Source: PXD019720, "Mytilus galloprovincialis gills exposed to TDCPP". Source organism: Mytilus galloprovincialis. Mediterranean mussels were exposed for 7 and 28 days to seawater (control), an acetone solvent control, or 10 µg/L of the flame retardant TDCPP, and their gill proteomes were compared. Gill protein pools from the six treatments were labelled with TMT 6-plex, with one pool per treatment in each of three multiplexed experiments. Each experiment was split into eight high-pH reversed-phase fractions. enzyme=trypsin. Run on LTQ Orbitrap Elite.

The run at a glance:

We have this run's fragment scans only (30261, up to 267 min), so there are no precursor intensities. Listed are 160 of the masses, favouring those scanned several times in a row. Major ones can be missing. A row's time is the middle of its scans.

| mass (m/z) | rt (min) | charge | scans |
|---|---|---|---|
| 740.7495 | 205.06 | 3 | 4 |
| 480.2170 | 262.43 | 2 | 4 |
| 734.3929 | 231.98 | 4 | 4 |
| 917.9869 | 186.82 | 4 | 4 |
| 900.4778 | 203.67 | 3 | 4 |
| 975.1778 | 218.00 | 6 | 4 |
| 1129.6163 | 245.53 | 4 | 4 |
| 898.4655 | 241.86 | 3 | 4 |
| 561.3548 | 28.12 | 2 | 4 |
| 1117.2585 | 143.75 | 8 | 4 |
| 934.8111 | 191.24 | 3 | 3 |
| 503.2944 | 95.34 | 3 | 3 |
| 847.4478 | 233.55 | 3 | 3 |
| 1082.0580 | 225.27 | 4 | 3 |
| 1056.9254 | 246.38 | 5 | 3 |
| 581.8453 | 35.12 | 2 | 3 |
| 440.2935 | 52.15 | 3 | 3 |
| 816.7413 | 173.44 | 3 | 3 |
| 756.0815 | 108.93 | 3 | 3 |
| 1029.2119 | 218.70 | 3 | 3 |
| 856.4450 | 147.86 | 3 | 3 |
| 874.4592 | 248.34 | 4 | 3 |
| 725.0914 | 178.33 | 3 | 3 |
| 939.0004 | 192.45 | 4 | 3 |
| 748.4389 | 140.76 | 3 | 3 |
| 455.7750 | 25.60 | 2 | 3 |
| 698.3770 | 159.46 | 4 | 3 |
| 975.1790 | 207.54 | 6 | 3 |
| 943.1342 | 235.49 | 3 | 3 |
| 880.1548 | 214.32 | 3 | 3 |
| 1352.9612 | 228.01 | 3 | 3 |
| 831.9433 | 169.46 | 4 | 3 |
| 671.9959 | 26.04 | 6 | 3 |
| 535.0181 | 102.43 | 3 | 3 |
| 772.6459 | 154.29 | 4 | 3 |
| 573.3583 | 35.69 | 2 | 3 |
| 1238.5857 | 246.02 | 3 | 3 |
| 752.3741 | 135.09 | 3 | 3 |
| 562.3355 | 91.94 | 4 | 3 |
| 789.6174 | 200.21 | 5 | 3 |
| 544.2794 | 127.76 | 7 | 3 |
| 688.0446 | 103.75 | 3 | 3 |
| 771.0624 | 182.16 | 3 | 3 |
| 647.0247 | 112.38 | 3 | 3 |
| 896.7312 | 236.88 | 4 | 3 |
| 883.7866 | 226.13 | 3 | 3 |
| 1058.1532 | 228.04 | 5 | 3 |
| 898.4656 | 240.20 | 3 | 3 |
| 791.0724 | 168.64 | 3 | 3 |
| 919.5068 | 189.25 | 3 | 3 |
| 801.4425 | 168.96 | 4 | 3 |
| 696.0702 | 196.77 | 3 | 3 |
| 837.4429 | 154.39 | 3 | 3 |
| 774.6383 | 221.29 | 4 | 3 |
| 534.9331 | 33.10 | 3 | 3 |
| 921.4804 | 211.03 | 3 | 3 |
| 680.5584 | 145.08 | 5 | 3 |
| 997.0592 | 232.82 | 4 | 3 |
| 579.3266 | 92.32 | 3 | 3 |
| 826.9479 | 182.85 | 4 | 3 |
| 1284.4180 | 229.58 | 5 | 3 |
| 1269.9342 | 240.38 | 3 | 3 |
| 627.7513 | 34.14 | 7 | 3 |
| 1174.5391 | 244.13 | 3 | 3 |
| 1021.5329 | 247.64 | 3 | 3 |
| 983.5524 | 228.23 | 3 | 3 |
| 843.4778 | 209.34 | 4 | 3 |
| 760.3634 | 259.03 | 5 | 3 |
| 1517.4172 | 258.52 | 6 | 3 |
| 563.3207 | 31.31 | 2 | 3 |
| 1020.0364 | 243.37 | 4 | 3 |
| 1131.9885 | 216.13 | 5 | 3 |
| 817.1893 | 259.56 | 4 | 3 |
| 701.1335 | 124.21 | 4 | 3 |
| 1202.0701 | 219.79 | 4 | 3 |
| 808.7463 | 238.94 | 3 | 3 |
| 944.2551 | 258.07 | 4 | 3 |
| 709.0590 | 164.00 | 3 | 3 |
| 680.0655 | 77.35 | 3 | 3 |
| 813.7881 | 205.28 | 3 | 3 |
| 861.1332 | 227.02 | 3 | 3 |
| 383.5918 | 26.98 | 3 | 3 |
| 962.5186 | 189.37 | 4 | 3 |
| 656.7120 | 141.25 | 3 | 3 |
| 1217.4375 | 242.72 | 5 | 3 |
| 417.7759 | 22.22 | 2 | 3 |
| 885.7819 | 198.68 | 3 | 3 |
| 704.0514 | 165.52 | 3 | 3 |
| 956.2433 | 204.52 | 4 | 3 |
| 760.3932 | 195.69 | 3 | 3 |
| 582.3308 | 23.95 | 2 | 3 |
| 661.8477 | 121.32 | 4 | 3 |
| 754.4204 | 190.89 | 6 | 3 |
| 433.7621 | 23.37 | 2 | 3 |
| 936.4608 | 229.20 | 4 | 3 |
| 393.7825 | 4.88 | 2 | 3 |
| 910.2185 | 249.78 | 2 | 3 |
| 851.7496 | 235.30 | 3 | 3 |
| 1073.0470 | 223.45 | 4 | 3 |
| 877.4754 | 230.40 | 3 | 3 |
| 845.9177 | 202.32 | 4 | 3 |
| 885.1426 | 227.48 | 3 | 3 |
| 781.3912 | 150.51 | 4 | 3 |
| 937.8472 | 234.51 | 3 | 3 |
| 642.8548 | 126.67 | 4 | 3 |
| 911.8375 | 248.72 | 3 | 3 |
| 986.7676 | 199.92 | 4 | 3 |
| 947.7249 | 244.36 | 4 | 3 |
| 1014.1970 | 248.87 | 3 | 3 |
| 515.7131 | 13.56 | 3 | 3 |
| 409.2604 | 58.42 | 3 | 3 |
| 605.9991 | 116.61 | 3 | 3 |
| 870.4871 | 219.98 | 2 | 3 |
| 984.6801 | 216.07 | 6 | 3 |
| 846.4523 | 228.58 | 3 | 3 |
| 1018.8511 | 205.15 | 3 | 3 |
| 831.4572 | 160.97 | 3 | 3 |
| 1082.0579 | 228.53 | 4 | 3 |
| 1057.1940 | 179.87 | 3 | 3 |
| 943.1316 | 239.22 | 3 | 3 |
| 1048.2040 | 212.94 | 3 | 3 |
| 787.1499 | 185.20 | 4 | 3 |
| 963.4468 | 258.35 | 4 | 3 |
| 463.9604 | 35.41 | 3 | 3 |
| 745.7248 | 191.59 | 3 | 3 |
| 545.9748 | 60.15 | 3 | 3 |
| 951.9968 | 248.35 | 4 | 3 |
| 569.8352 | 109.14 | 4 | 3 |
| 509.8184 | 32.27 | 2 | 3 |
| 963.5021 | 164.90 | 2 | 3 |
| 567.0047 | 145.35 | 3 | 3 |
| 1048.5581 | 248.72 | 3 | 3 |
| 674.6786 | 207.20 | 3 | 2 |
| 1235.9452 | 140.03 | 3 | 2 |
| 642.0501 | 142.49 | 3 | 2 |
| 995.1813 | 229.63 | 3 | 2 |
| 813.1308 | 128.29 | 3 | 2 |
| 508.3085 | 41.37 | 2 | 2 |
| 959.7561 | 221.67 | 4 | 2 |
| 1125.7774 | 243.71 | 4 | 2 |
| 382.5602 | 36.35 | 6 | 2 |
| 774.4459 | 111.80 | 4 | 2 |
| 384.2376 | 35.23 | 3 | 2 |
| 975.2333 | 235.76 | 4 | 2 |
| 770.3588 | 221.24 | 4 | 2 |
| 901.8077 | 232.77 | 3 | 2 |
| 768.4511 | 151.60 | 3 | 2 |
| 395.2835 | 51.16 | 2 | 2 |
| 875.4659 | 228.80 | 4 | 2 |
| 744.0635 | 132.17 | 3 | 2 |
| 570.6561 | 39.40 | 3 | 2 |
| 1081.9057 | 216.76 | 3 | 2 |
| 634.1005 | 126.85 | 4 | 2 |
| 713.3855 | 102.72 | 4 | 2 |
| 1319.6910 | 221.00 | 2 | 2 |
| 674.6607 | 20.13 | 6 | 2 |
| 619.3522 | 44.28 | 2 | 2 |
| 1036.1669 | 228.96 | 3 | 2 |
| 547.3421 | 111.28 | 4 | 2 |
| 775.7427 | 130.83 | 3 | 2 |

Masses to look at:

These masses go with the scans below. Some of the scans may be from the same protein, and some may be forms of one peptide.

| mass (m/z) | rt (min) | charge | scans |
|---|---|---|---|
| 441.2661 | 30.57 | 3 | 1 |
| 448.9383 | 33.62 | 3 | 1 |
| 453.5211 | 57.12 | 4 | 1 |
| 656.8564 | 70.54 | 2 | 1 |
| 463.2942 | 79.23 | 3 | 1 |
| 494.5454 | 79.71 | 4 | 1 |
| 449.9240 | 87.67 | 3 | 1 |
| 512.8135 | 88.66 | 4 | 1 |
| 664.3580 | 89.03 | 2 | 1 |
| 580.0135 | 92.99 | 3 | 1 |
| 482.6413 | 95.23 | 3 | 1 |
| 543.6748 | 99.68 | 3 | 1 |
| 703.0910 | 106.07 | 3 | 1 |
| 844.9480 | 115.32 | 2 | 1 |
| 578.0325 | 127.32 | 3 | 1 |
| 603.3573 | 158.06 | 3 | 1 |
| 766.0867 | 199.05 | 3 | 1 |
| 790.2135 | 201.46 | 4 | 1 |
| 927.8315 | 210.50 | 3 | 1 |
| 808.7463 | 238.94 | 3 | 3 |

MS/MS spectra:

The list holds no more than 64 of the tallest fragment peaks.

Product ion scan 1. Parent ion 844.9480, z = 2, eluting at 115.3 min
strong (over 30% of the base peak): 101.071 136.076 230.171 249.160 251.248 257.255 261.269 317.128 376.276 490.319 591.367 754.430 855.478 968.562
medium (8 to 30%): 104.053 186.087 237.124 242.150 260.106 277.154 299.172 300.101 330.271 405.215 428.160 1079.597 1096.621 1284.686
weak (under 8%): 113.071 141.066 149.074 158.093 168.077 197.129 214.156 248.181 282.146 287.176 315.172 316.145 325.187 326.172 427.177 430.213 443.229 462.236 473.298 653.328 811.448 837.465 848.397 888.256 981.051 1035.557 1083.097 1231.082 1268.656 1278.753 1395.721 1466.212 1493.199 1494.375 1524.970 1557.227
Annotated peaks: 376.276 y1 +K[TMT6plex] | 490.319 y2 +N | 591.367 y3 +T | 754.430 y4 +Y | 855.478 y5 +T | 968.562 y6 +L | 1096.621 y7 +Q | 1284.686 y9 +GM | 277.154 b2 +YL | 405.215 b3 +Q | 462.236 b4 +G | 837.465 y5-H2O | 1079.597 y7-NH3 | 1395.721 y10-NH3 | 249.160 a2 | 158.093 int. QG-CO | 186.087 int. QG | 214.156 int. LQ-CO | 242.150 int. LQ | 260.106 int. MQ | 299.172 int. LQG | 317.128 int. QGM | 430.213 int. LQGM | 101.071 imm. Q | 104.053 imm. M | 136.076 imm. Y | 230.171 whole tag
Sequence: YLQGMQLTYTNK[TMT6plex]
Estimated confidence: 99%

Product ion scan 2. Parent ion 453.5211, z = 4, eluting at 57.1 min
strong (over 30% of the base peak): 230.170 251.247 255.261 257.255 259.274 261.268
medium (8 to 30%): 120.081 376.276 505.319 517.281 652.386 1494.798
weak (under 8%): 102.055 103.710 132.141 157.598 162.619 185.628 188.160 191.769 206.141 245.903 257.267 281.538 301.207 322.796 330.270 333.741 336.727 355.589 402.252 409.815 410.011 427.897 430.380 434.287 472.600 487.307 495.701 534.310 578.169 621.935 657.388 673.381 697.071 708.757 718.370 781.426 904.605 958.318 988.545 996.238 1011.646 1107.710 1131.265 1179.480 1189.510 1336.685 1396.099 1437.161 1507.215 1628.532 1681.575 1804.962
Annotated peaks: 376.276 y1 +K[TMT6plex] | 505.319 y2 +E | 652.386 y3 +F | 781.426 y4 +E | 301.207 b1 +[TMT6plex]-A | 402.252 b2 +T | 517.281 b3 +D | 673.381 b4 +R | 487.307 y2-H2O | 102.055 imm. E | 120.081 imm. F | 230.170 whole tag
Sequence: [TMT6plex]-ATDRK[TMT6plex]EFEK[TMT6plex]
Estimated confidence: 99%

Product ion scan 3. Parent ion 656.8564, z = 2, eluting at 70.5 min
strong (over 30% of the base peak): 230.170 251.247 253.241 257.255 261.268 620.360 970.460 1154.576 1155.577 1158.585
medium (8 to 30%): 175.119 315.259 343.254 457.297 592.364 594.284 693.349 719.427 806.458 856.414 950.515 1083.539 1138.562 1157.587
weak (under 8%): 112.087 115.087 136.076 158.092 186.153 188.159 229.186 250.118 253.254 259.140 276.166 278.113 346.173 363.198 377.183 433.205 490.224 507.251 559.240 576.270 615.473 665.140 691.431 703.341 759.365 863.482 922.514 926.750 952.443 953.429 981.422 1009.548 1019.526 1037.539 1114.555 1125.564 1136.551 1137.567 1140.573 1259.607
Annotated peaks: 175.119 y1 +R | 276.166 y2 +T | 363.198 y3 +S | 507.251 y5 +GS | 594.284 y6 +S | 693.349 y7 +V | 856.414 y8 +Y | 970.460 y9 +N | 343.254 b1 +[TMT6plex]-I | 457.297 b2 +N | 620.360 b3 +Y | 719.427 b4 +V | 806.458 b5 +S | 863.482 b6 +G | 950.515 b7 +S | 1037.539 b8 +S | 158.092 y1-NH3 | 259.140 y2-NH3 | 346.173 y3-NH3 | 433.205 y4-NH3 | 490.224 y5-NH3 | 576.270 y6-H2O | 952.443 y9-H2O | 953.429 y9-NH3 | 1019.526 b8-H2O | 315.259 a1 | 592.364 a3 | 691.431 a4 | 922.514 a7 | 1009.548 a8 | 377.183 int. NYV | 112.087 imm. R-NH3 | 136.076 imm. Y | 230.170 whole tag
Sequence: [TMT6plex]-INYVSGSSTR
Estimated confidence: 99%

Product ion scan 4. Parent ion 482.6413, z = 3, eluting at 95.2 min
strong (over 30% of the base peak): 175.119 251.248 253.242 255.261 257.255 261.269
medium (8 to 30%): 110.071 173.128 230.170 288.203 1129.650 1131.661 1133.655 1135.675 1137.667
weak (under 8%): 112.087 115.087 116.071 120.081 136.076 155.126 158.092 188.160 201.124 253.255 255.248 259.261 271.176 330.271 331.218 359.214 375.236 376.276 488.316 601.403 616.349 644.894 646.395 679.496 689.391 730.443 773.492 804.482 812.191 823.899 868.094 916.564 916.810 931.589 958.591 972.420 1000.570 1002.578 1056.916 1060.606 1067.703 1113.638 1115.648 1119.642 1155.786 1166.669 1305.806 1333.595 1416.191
Annotated peaks: 175.119 y1 +R | 288.203 y2 +L | 375.236 y3 +S | 488.316 y4 +I | 601.403 y5 +L | 730.443 y6 +E | 359.214 b1 +[TMT6plex]-E | 958.591 b4 +K[TMT6plex]EL | 158.092 y1-NH3 | 271.176 y2-NH3 | 331.218 a1 | 112.087 imm. R-NH3 | 230.170 whole tag
Sequence: [TMT6plex]-EK[TMT6plex]ELISLR
Estimated confidence: 90%

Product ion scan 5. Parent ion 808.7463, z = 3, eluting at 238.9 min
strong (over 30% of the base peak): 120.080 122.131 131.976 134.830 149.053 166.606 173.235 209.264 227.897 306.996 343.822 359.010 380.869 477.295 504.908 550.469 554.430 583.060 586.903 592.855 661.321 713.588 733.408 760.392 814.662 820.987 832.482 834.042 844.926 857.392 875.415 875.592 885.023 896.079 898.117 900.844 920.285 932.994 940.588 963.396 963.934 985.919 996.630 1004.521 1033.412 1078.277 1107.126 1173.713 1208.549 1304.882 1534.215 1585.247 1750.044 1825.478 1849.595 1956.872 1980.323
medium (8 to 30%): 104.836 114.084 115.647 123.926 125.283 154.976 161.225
Annotated peaks: 661.321 y6 | 760.392 y7 +V | 875.415 y8 +D | 1208.549 y11 +DAF | 733.408 b4 | 832.482 b5 +V | 1004.521 b7 +GD | 120.080 imm. F
Sequence: [TMT6plex]-ELNFVGDVIDAFDVGSDQVR
Estimated confidence: 90%

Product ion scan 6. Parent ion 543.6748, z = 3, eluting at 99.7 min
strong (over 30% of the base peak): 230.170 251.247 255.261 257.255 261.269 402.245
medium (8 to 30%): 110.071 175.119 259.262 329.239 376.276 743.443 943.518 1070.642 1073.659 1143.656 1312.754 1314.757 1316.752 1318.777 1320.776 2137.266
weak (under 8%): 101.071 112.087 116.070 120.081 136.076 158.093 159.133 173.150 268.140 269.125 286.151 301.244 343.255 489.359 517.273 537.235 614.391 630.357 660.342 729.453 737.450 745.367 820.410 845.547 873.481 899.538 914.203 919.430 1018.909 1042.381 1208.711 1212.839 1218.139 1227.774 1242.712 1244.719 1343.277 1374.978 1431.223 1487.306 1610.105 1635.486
Annotated peaks: 175.119 y1 +R | 402.245 y3 +VQ | 517.273 y4 +D | 630.357 y5 +I | 743.443 y6 +L | 943.518 y8 +AE | 329.239 b1 +[TMT6plex]-V | 1227.774 b7 | 614.391 b7++ | 158.093 y1-NH3 | 286.151 y2-NH3 | 301.244 a1 | 101.071 imm. Q | 112.087 imm. R-NH3 | 230.170 whole tag
Sequence: [TMT6plex]-VK[TMT6plex]AELIDVQR
Estimated confidence: 99%

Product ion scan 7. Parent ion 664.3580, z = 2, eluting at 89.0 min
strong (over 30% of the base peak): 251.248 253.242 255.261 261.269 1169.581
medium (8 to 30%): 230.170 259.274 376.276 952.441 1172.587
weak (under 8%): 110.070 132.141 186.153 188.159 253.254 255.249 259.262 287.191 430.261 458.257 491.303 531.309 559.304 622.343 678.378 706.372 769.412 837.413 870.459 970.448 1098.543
Annotated peaks: 376.276 y1 +K[TMT6plex] | 491.303 y2 +D | 622.343 y3 +M | 769.412 y4 +F | 870.459 y5 +T | 287.191 b1 +[TMT6plex]-G | 458.257 b3 +GN | 559.304 b4 +T | 706.372 b5 +F | 837.413 b6 +M | 952.441 b7 +D | 430.261 a3 | 531.309 a4 | 678.378 a5 | 230.170 whole tag
Sequence: [TMT6plex]-GGNTFMDK[TMT6plex]
Estimated confidence: 99%

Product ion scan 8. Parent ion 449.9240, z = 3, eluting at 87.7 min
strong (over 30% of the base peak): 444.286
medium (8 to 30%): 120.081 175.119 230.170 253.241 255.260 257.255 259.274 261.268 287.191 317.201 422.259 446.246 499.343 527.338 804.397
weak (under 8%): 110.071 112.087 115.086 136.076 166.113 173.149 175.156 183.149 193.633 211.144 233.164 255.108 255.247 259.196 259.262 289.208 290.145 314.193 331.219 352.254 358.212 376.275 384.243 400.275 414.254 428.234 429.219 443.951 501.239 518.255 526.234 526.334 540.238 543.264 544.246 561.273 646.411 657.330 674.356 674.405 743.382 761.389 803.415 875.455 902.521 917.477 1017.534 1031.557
Annotated peaks: 175.119 y1 +R | 331.219 y2 +R | 166.113 y2++ | 446.246 y3 +D | 561.273 y4 +D | 674.356 y5 +I | 1031.557 y8 +PLF | 317.201 b1 +[TMT6plex]-S | 414.254 b2 +P | 527.338 b3 +L | 674.405 b4 +F | 902.521 b6 +ID | 1017.534 b7 +D | 314.193 y2-NH3 | 428.234 y3-H2O | 429.219 y3-NH3 | 543.264 y4-H2O | 544.246 y4-NH3 | 657.330 y5-NH3 | 803.415 y6-H2O | 804.397 y6-NH3 | 917.477 y7-NH3 | 289.208 a1 | 499.343 a3 | 646.411 a4 | 358.212 int. PLF | 112.087 imm. R-NH3 | 120.081 imm. F | 230.170 whole tag
Sequence: [TMT6plex]-SPLFIDDRR
Estimated confidence: 99%

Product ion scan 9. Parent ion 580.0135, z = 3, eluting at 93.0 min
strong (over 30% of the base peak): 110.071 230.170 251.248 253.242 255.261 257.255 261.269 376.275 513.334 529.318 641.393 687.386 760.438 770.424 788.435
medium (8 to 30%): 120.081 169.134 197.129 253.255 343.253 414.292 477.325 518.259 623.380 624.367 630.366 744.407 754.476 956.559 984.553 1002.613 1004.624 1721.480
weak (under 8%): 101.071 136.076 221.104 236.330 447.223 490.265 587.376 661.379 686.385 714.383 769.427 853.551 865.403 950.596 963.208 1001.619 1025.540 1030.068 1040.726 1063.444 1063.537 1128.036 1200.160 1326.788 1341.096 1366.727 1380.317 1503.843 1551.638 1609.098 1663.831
Annotated peaks: 376.275 y1 +K[TMT6plex] | 513.334 y2 +H | 641.393 y3 +Q | 754.476 y4 +L | 853.551 y5 +V | 950.596 y6 +P | 343.253 b1 +[TMT6plex]-L | 414.292 b2 +A | 529.318 b3 +D | 630.366 b4 +T | 687.386 b5 +G | 788.435 b6 +T | 984.553 b8 +PV | 623.380 y3-H2O | 624.367 y3-NH3 | 770.424 b6-H2O | 760.438 a6 | 956.559 a8 | 169.134 int. PV-CO | 197.129 int. PV | 101.071 imm. Q | 110.071 imm. H | 230.170 whole tag
Sequence: [TMT6plex]-LADTGTPVLQHK[TMT6plex]
Estimated confidence: 99%

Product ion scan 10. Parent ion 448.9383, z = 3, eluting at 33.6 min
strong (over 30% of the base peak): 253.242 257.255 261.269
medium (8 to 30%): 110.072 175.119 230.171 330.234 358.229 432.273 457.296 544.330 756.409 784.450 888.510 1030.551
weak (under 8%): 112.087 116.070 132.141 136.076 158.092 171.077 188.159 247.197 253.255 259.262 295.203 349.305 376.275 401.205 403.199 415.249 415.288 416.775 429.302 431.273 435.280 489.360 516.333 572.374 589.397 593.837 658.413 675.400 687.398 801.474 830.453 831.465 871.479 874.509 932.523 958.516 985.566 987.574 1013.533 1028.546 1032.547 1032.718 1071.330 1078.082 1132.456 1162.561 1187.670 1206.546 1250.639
Annotated peaks: 175.119 y1 +R | 589.397 y3 +GK[TMT6plex] | 295.203 y3++ | 801.474 y5 +PD | 888.510 y6 +S | 987.574 y7 +V | 358.229 b1 +[TMT6plex]-Q | 457.296 b2 +V | 544.330 b3 +S | 756.409 b5 +PD | 158.092 y1-NH3 | 572.374 y3-NH3 | 687.398 y4-NH3 | 784.450 y5-NH3 | 871.479 y6-NH3 | 330.234 a1 | 429.302 a2 | 516.333 a3 | 112.087 imm. R-NH3 | 230.171 whole tag
Sequence: [TMT6plex]-QVSPDGK[TMT6plex]R
Estimated confidence: 99%

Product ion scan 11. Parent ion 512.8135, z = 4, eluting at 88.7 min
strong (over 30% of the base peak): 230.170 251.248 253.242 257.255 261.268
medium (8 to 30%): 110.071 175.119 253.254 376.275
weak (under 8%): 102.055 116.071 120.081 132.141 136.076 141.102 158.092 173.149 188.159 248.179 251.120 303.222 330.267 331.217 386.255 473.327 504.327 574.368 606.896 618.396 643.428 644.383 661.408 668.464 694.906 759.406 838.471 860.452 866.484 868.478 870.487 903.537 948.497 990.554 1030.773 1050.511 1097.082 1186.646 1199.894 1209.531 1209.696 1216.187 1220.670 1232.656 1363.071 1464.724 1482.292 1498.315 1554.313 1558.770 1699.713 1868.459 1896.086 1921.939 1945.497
Annotated peaks: 175.119 y1 +R | 661.408 y3 +K[TMT6plex]E | 331.217 b1 +[TMT6plex]-T | 158.092 y1-NH3 | 644.383 y3-NH3 | 759.406 y4-NH3 | 860.452 y5-NH3 | 303.222 a1 | 102.055 imm. E | 230.170 whole tag
Sequence: [TMT6plex]-TLK[TMT6plex]QELTDK[TMT6plex]ER
Estimated confidence: 90%

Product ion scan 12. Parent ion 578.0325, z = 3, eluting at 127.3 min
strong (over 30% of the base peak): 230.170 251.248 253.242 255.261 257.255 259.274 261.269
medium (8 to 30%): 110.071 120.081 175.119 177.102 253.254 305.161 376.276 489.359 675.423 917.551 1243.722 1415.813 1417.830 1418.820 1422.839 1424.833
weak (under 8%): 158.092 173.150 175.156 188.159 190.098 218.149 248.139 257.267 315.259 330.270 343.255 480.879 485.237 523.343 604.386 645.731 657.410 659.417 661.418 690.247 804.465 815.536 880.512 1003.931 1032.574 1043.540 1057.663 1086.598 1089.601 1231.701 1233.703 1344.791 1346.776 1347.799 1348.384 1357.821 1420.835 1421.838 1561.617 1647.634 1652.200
Annotated peaks: 376.276 y1 +K[TMT6plex] | 489.359 y2 +L | 604.386 y3 +D | 675.423 y4 +A | 804.465 y5 +E | 917.551 y6 +L | 1032.574 y7 +D | 343.255 b1 +[TMT6plex]-I | 815.536 b3 +K[TMT6plex]D | 1057.663 b5 +LE | 1243.722 b7 +AD | 657.410 y4-H2O | 315.259 a1 | 230.170 whole tag
Sequence: [TMT6plex]-IK[TMT6plex]DLEADLK[TMT6plex]
Estimated confidence: 90%

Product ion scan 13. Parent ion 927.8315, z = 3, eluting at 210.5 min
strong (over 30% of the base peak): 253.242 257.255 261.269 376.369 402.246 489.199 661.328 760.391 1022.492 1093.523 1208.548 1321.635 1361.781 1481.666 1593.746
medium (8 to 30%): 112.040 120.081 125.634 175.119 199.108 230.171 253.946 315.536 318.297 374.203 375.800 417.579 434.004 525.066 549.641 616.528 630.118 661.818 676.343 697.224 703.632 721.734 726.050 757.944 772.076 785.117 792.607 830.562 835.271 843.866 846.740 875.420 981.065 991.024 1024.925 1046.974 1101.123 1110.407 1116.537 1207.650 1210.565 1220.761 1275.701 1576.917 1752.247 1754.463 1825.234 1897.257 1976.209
Compared with scan 5, the neutral mass is about 357.26 Da heavier. Recurring here: that scan's y6, y7, y8 and y11. Shifted by that mass: scan 5's b7 to 1361.781 (b8 here).
Annotated peaks: 175.119 y1 +R | 402.246 y3 +QV | 661.328 y6 +GSD | 760.391 y7 +V | 875.420 y8 +D | 1022.492 y9 +F | 1093.523 y10 +A | 1208.548 y11 +D | 1321.635 y12 +I | 1361.781 b8 | 120.081 imm. F | 230.171 whole tag
Sequence: [TMT6plex]-K[TMT6plex]ELNFVGDVIDAFDVGSDQVR
Estimated confidence: 98%

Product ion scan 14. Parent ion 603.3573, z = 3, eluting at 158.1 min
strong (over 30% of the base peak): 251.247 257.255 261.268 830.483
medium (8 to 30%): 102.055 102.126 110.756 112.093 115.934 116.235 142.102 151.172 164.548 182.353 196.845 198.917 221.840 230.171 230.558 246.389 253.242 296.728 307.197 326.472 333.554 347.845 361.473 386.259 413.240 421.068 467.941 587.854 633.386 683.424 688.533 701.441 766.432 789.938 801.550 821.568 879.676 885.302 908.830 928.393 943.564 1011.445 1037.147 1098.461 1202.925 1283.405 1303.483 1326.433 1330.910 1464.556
Annotated peaks: 766.432 y4 | 701.441 b5 | 830.483 b6 +E | 943.564 b7 +I | 683.424 b5-H2O | 102.055 imm. E | 230.171 whole tag
Sequence: [TMT6plex]-VLGTTEIVQFDK[TMT6plex]
Estimated confidence: 90%

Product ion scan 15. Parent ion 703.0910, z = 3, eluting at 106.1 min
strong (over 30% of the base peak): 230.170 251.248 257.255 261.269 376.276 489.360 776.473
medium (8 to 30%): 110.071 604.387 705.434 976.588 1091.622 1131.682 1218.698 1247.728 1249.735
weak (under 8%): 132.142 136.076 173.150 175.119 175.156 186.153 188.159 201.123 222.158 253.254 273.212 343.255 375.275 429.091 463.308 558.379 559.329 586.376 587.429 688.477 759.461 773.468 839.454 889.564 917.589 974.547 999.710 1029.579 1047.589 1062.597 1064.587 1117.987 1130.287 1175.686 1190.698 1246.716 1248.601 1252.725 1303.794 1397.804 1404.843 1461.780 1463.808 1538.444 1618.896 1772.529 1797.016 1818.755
Annotated peaks: 376.276 y1 +K[TMT6plex] | 489.360 y2 +I | 604.387 y3 +D | 705.434 y4 +T | 776.473 y5 +A | 889.564 y6 +L | 976.588 y7 +S | 1091.622 y8 +D | 587.429 b1 +[TMT6plex]-K[TMT6plex] | 688.477 b2 +T | 917.589 b4 +TQ | 1131.682 b6 +VD | 1618.896 b11 | 586.376 y3-H2O | 230.170 whole tag
Sequence: [TMT6plex]-K[TMT6plex]TTQVDSLATDIK[TMT6plex]
Estimated confidence: 99%

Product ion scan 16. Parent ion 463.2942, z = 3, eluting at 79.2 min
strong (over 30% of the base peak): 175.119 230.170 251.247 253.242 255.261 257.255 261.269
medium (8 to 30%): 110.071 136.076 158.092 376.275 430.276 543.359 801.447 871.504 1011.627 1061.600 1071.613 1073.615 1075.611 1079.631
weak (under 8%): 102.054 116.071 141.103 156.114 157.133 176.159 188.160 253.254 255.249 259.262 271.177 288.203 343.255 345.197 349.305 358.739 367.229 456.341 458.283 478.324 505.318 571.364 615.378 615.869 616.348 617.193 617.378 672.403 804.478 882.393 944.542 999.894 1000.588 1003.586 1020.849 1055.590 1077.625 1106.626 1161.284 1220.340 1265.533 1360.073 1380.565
Annotated peaks: 175.119 y1 +R | 288.203 y2 +L | 430.276 y4 +AA | 543.359 y5 +I | 672.403 y6 +E | 801.447 y7 +E | 358.739 b2++ +[TMT6plex]-K[TMT6plex]E | 158.092 y1-NH3 | 271.177 y2-NH3 | 1011.627 b5-H2O | 102.054 imm. E | 230.170 whole tag
Sequence: [TMT6plex]-K[TMT6plex]EEIAALR
Estimated confidence: 80%
Lower-ranked matches: [TMT6plex]-K[TMT6plex]EELAALR (10%)
Leucine and isoleucine cannot be told apart here.

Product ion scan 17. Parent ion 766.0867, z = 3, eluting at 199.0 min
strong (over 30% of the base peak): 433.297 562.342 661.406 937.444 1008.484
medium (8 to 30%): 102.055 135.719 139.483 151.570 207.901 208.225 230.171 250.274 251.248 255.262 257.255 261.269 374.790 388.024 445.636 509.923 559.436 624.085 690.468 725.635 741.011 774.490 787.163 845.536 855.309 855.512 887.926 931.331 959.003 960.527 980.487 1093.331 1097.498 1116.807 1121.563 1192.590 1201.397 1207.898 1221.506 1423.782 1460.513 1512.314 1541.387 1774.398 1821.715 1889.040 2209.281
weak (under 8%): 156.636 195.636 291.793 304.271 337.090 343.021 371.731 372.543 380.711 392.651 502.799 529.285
Annotated peaks: 433.297 y2 +GK[TMT6plex] | 562.342 y3 +E | 661.406 y4 +V | 774.490 y5 +L | 845.536 y6 +A | 937.444 b6 | 1008.484 b7 +A | 1121.563 b8 +L | 1192.590 b9 +A | 980.487 a7 | 102.055 imm. E | 230.171 whole tag
Sequence: [TMT6plex]-FNDTTEALASATALVEGK[TMT6plex]
Estimated confidence: 99%

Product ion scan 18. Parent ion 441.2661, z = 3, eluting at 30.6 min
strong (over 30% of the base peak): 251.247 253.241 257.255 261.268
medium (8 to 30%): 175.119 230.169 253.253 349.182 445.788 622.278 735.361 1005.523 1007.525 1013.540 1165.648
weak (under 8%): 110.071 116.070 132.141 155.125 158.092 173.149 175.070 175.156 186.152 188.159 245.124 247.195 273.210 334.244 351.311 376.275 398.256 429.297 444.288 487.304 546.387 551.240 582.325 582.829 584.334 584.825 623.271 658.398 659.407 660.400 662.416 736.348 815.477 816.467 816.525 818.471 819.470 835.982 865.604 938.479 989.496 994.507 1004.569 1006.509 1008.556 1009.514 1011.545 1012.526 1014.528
Annotated peaks: 175.119 y1 +R | 349.182 y3 +SS | 551.240 y5 +SD | 622.278 y6 +A | 735.361 y7 +I | 487.304 b5++ | 158.092 y1-NH3 | 245.124 y2-NH3 | 230.169 whole tag
Sequence: [TMT6plex]-K[TMT6plex]IASDSSR
Estimated confidence: 90%

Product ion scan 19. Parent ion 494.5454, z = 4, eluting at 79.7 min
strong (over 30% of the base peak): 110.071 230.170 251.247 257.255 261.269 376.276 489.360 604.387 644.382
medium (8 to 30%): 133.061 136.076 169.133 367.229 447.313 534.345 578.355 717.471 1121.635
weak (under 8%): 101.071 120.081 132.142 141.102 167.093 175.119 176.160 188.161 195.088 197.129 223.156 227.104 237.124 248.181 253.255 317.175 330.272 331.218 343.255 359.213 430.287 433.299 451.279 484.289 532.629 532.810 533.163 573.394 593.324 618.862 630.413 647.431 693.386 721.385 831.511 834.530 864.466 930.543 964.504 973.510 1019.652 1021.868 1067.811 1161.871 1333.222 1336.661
Annotated peaks: 376.276 y1 +K[TMT6plex] | 489.360 y2 +L | 604.387 y3 +D | 717.471 y4 +I | 359.213 b1 +[TMT6plex]-E | 451.279 b4++ +K[TMT6plex]GQ | 532.810 b5++ +Y | 1121.635 b6 +G | 593.324 y8-NH3++ | 331.218 a1 | 101.071 imm. Q | 110.071 imm. H | 136.076 imm. Y | 230.170 whole tag
Sequence: [TMT6plex]-EK[TMT6plex]GQYGHIDLK[TMT6plex]
Estimated confidence: 99%

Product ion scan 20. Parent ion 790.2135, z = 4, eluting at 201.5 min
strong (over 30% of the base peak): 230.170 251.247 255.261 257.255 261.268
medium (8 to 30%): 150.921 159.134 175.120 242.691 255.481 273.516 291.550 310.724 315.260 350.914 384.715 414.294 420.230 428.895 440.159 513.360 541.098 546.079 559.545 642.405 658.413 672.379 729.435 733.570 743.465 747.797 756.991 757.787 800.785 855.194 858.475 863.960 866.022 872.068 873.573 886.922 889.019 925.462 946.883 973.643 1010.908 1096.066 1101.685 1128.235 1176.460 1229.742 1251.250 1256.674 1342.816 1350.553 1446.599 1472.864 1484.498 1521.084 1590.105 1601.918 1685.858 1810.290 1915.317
Annotated peaks: 175.120 y1 +R | 873.573 y5 | 1101.685 y7 +EV | 1229.742 y8 +Q | 1342.816 y9 +L | 414.294 b2 +[TMT6plex]-IA | 513.360 b3 +V | 642.405 b4 +E | 729.435 b5 +S | 858.475 b6 +E | 743.465 y4-NH3 | 315.260 a1 | 230.170 whole tag
Sequence: [TMT6plex]-IAVESEQTK[TMT6plex]LEELQEVIDK[TMT6plex]LR
Estimated confidence: 99%

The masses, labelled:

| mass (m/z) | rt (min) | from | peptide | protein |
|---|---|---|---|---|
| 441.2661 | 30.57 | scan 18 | [TMT6plex]-K[TMT6plex]IASDSSR | VWFA domain-containing protein (A0A8B6ELM7) |
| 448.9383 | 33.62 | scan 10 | [TMT6plex]-QVSPDGK[TMT6plex]R | Amine oxidase (A0A8B6CEB9) |
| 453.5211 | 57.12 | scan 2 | [TMT6plex]-ATDRK[TMT6plex]EFEK[TMT6plex] | VWFA domain-containing protein (A0A8B6ELM7) |
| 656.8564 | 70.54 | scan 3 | [TMT6plex]-INYVSGSSTR | VWFA domain-containing protein (A0A8B6ELM7) |
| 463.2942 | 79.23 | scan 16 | [TMT6plex]-K[TMT6plex]EEIAALR (I or L uncertain) | FHA domain-containing protein (A0A8B6FS94) |
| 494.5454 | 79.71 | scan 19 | [TMT6plex]-EK[TMT6plex]GQYGHIDLK[TMT6plex] | Amine oxidase (A0A8B6CEB9) |
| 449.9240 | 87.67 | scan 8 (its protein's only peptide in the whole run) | [TMT6plex]-SPLFIDDRR | Acid ceramidase (A0A8B6D4D9) (rests on one peptide) |
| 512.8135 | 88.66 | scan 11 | [TMT6plex]-TLK[TMT6plex]QELTDK[TMT6plex]ER | FHA domain-containing protein (A0A8B6FS94) |
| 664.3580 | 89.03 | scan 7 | [TMT6plex]-GGNTFMDK[TMT6plex] | a variant or close relative of VWFA domain-containing protein (A0A8B6ELM7) |
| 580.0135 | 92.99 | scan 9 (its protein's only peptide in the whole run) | [TMT6plex]-LADTGTPVLQHK[TMT6plex] | Coronin (A0A8B6CM73) (rests on one peptide) |
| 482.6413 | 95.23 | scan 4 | [TMT6plex]-EK[TMT6plex]ELISLR | FHA domain-containing protein (A0A8B6FS94) |
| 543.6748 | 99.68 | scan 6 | [TMT6plex]-VK[TMT6plex]AELIDVQR | FHA domain-containing protein (A0A8B6FS94) |
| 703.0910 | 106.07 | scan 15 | [TMT6plex]-K[TMT6plex]TTQVDSLATDIK[TMT6plex] | FHA domain-containing protein (A0A8B6FS94) |
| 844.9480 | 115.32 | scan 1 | YLQGMQLTYTNK[TMT6plex] | VWFA domain-containing protein (A0A8B6ELM7) |
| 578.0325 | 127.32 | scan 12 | [TMT6plex]-IK[TMT6plex]DLEADLK[TMT6plex] | FHA domain-containing protein (A0A8B6FS94) |
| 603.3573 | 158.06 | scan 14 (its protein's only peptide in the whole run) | [TMT6plex]-VLGTTEIVQFDK[TMT6plex] | C1q domain-containing protein (A0A8B6GMW5) (rests on one peptide) |
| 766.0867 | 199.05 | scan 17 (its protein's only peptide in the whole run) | [TMT6plex]-FNDTTEALASATALVEGK[TMT6plex] | Nucleolar protein 58 (A0A8B6D557) (rests on one peptide) |
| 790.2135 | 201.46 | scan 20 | [TMT6plex]-IAVESEQTK[TMT6plex]LEELQEVIDK[TMT6plex]LR | FHA domain-containing protein (A0A8B6FS94) |
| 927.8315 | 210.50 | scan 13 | [TMT6plex]-K[TMT6plex]ELNFVGDVIDAFDVGSDQVR | VWFA domain-containing protein (A0A8B6ELM7) |
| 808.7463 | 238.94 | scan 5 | [TMT6plex]-ELNFVGDVIDAFDVGSDQVR | VWFA domain-containing protein (A0A8B6ELM7) |

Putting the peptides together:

- Scans 1, 2, 3, 5, 7, 13 and 18: 7 peptides of VWFA domain-containing protein (MGAL_10B003084, A0A8B6ELM7) or of its close relatives.
- Scans 4, 6, 11, 12, 15, 16 and 20: 7 peptides of FHA domain-containing protein (MGAL_10B009428, A0A8B6FS94). These scans cover residues 317-324, 434-441, 489-498, 561-569, 744-764, 1260-1272 and 1353-1363 of its 1391 residues.
- Scans 10 and 19: 2 peptides of Amine oxidase (MGAL_10B022250, A0A8B6CEB9). These scans cover residues 52-62 and 330-337 of its 800 residues.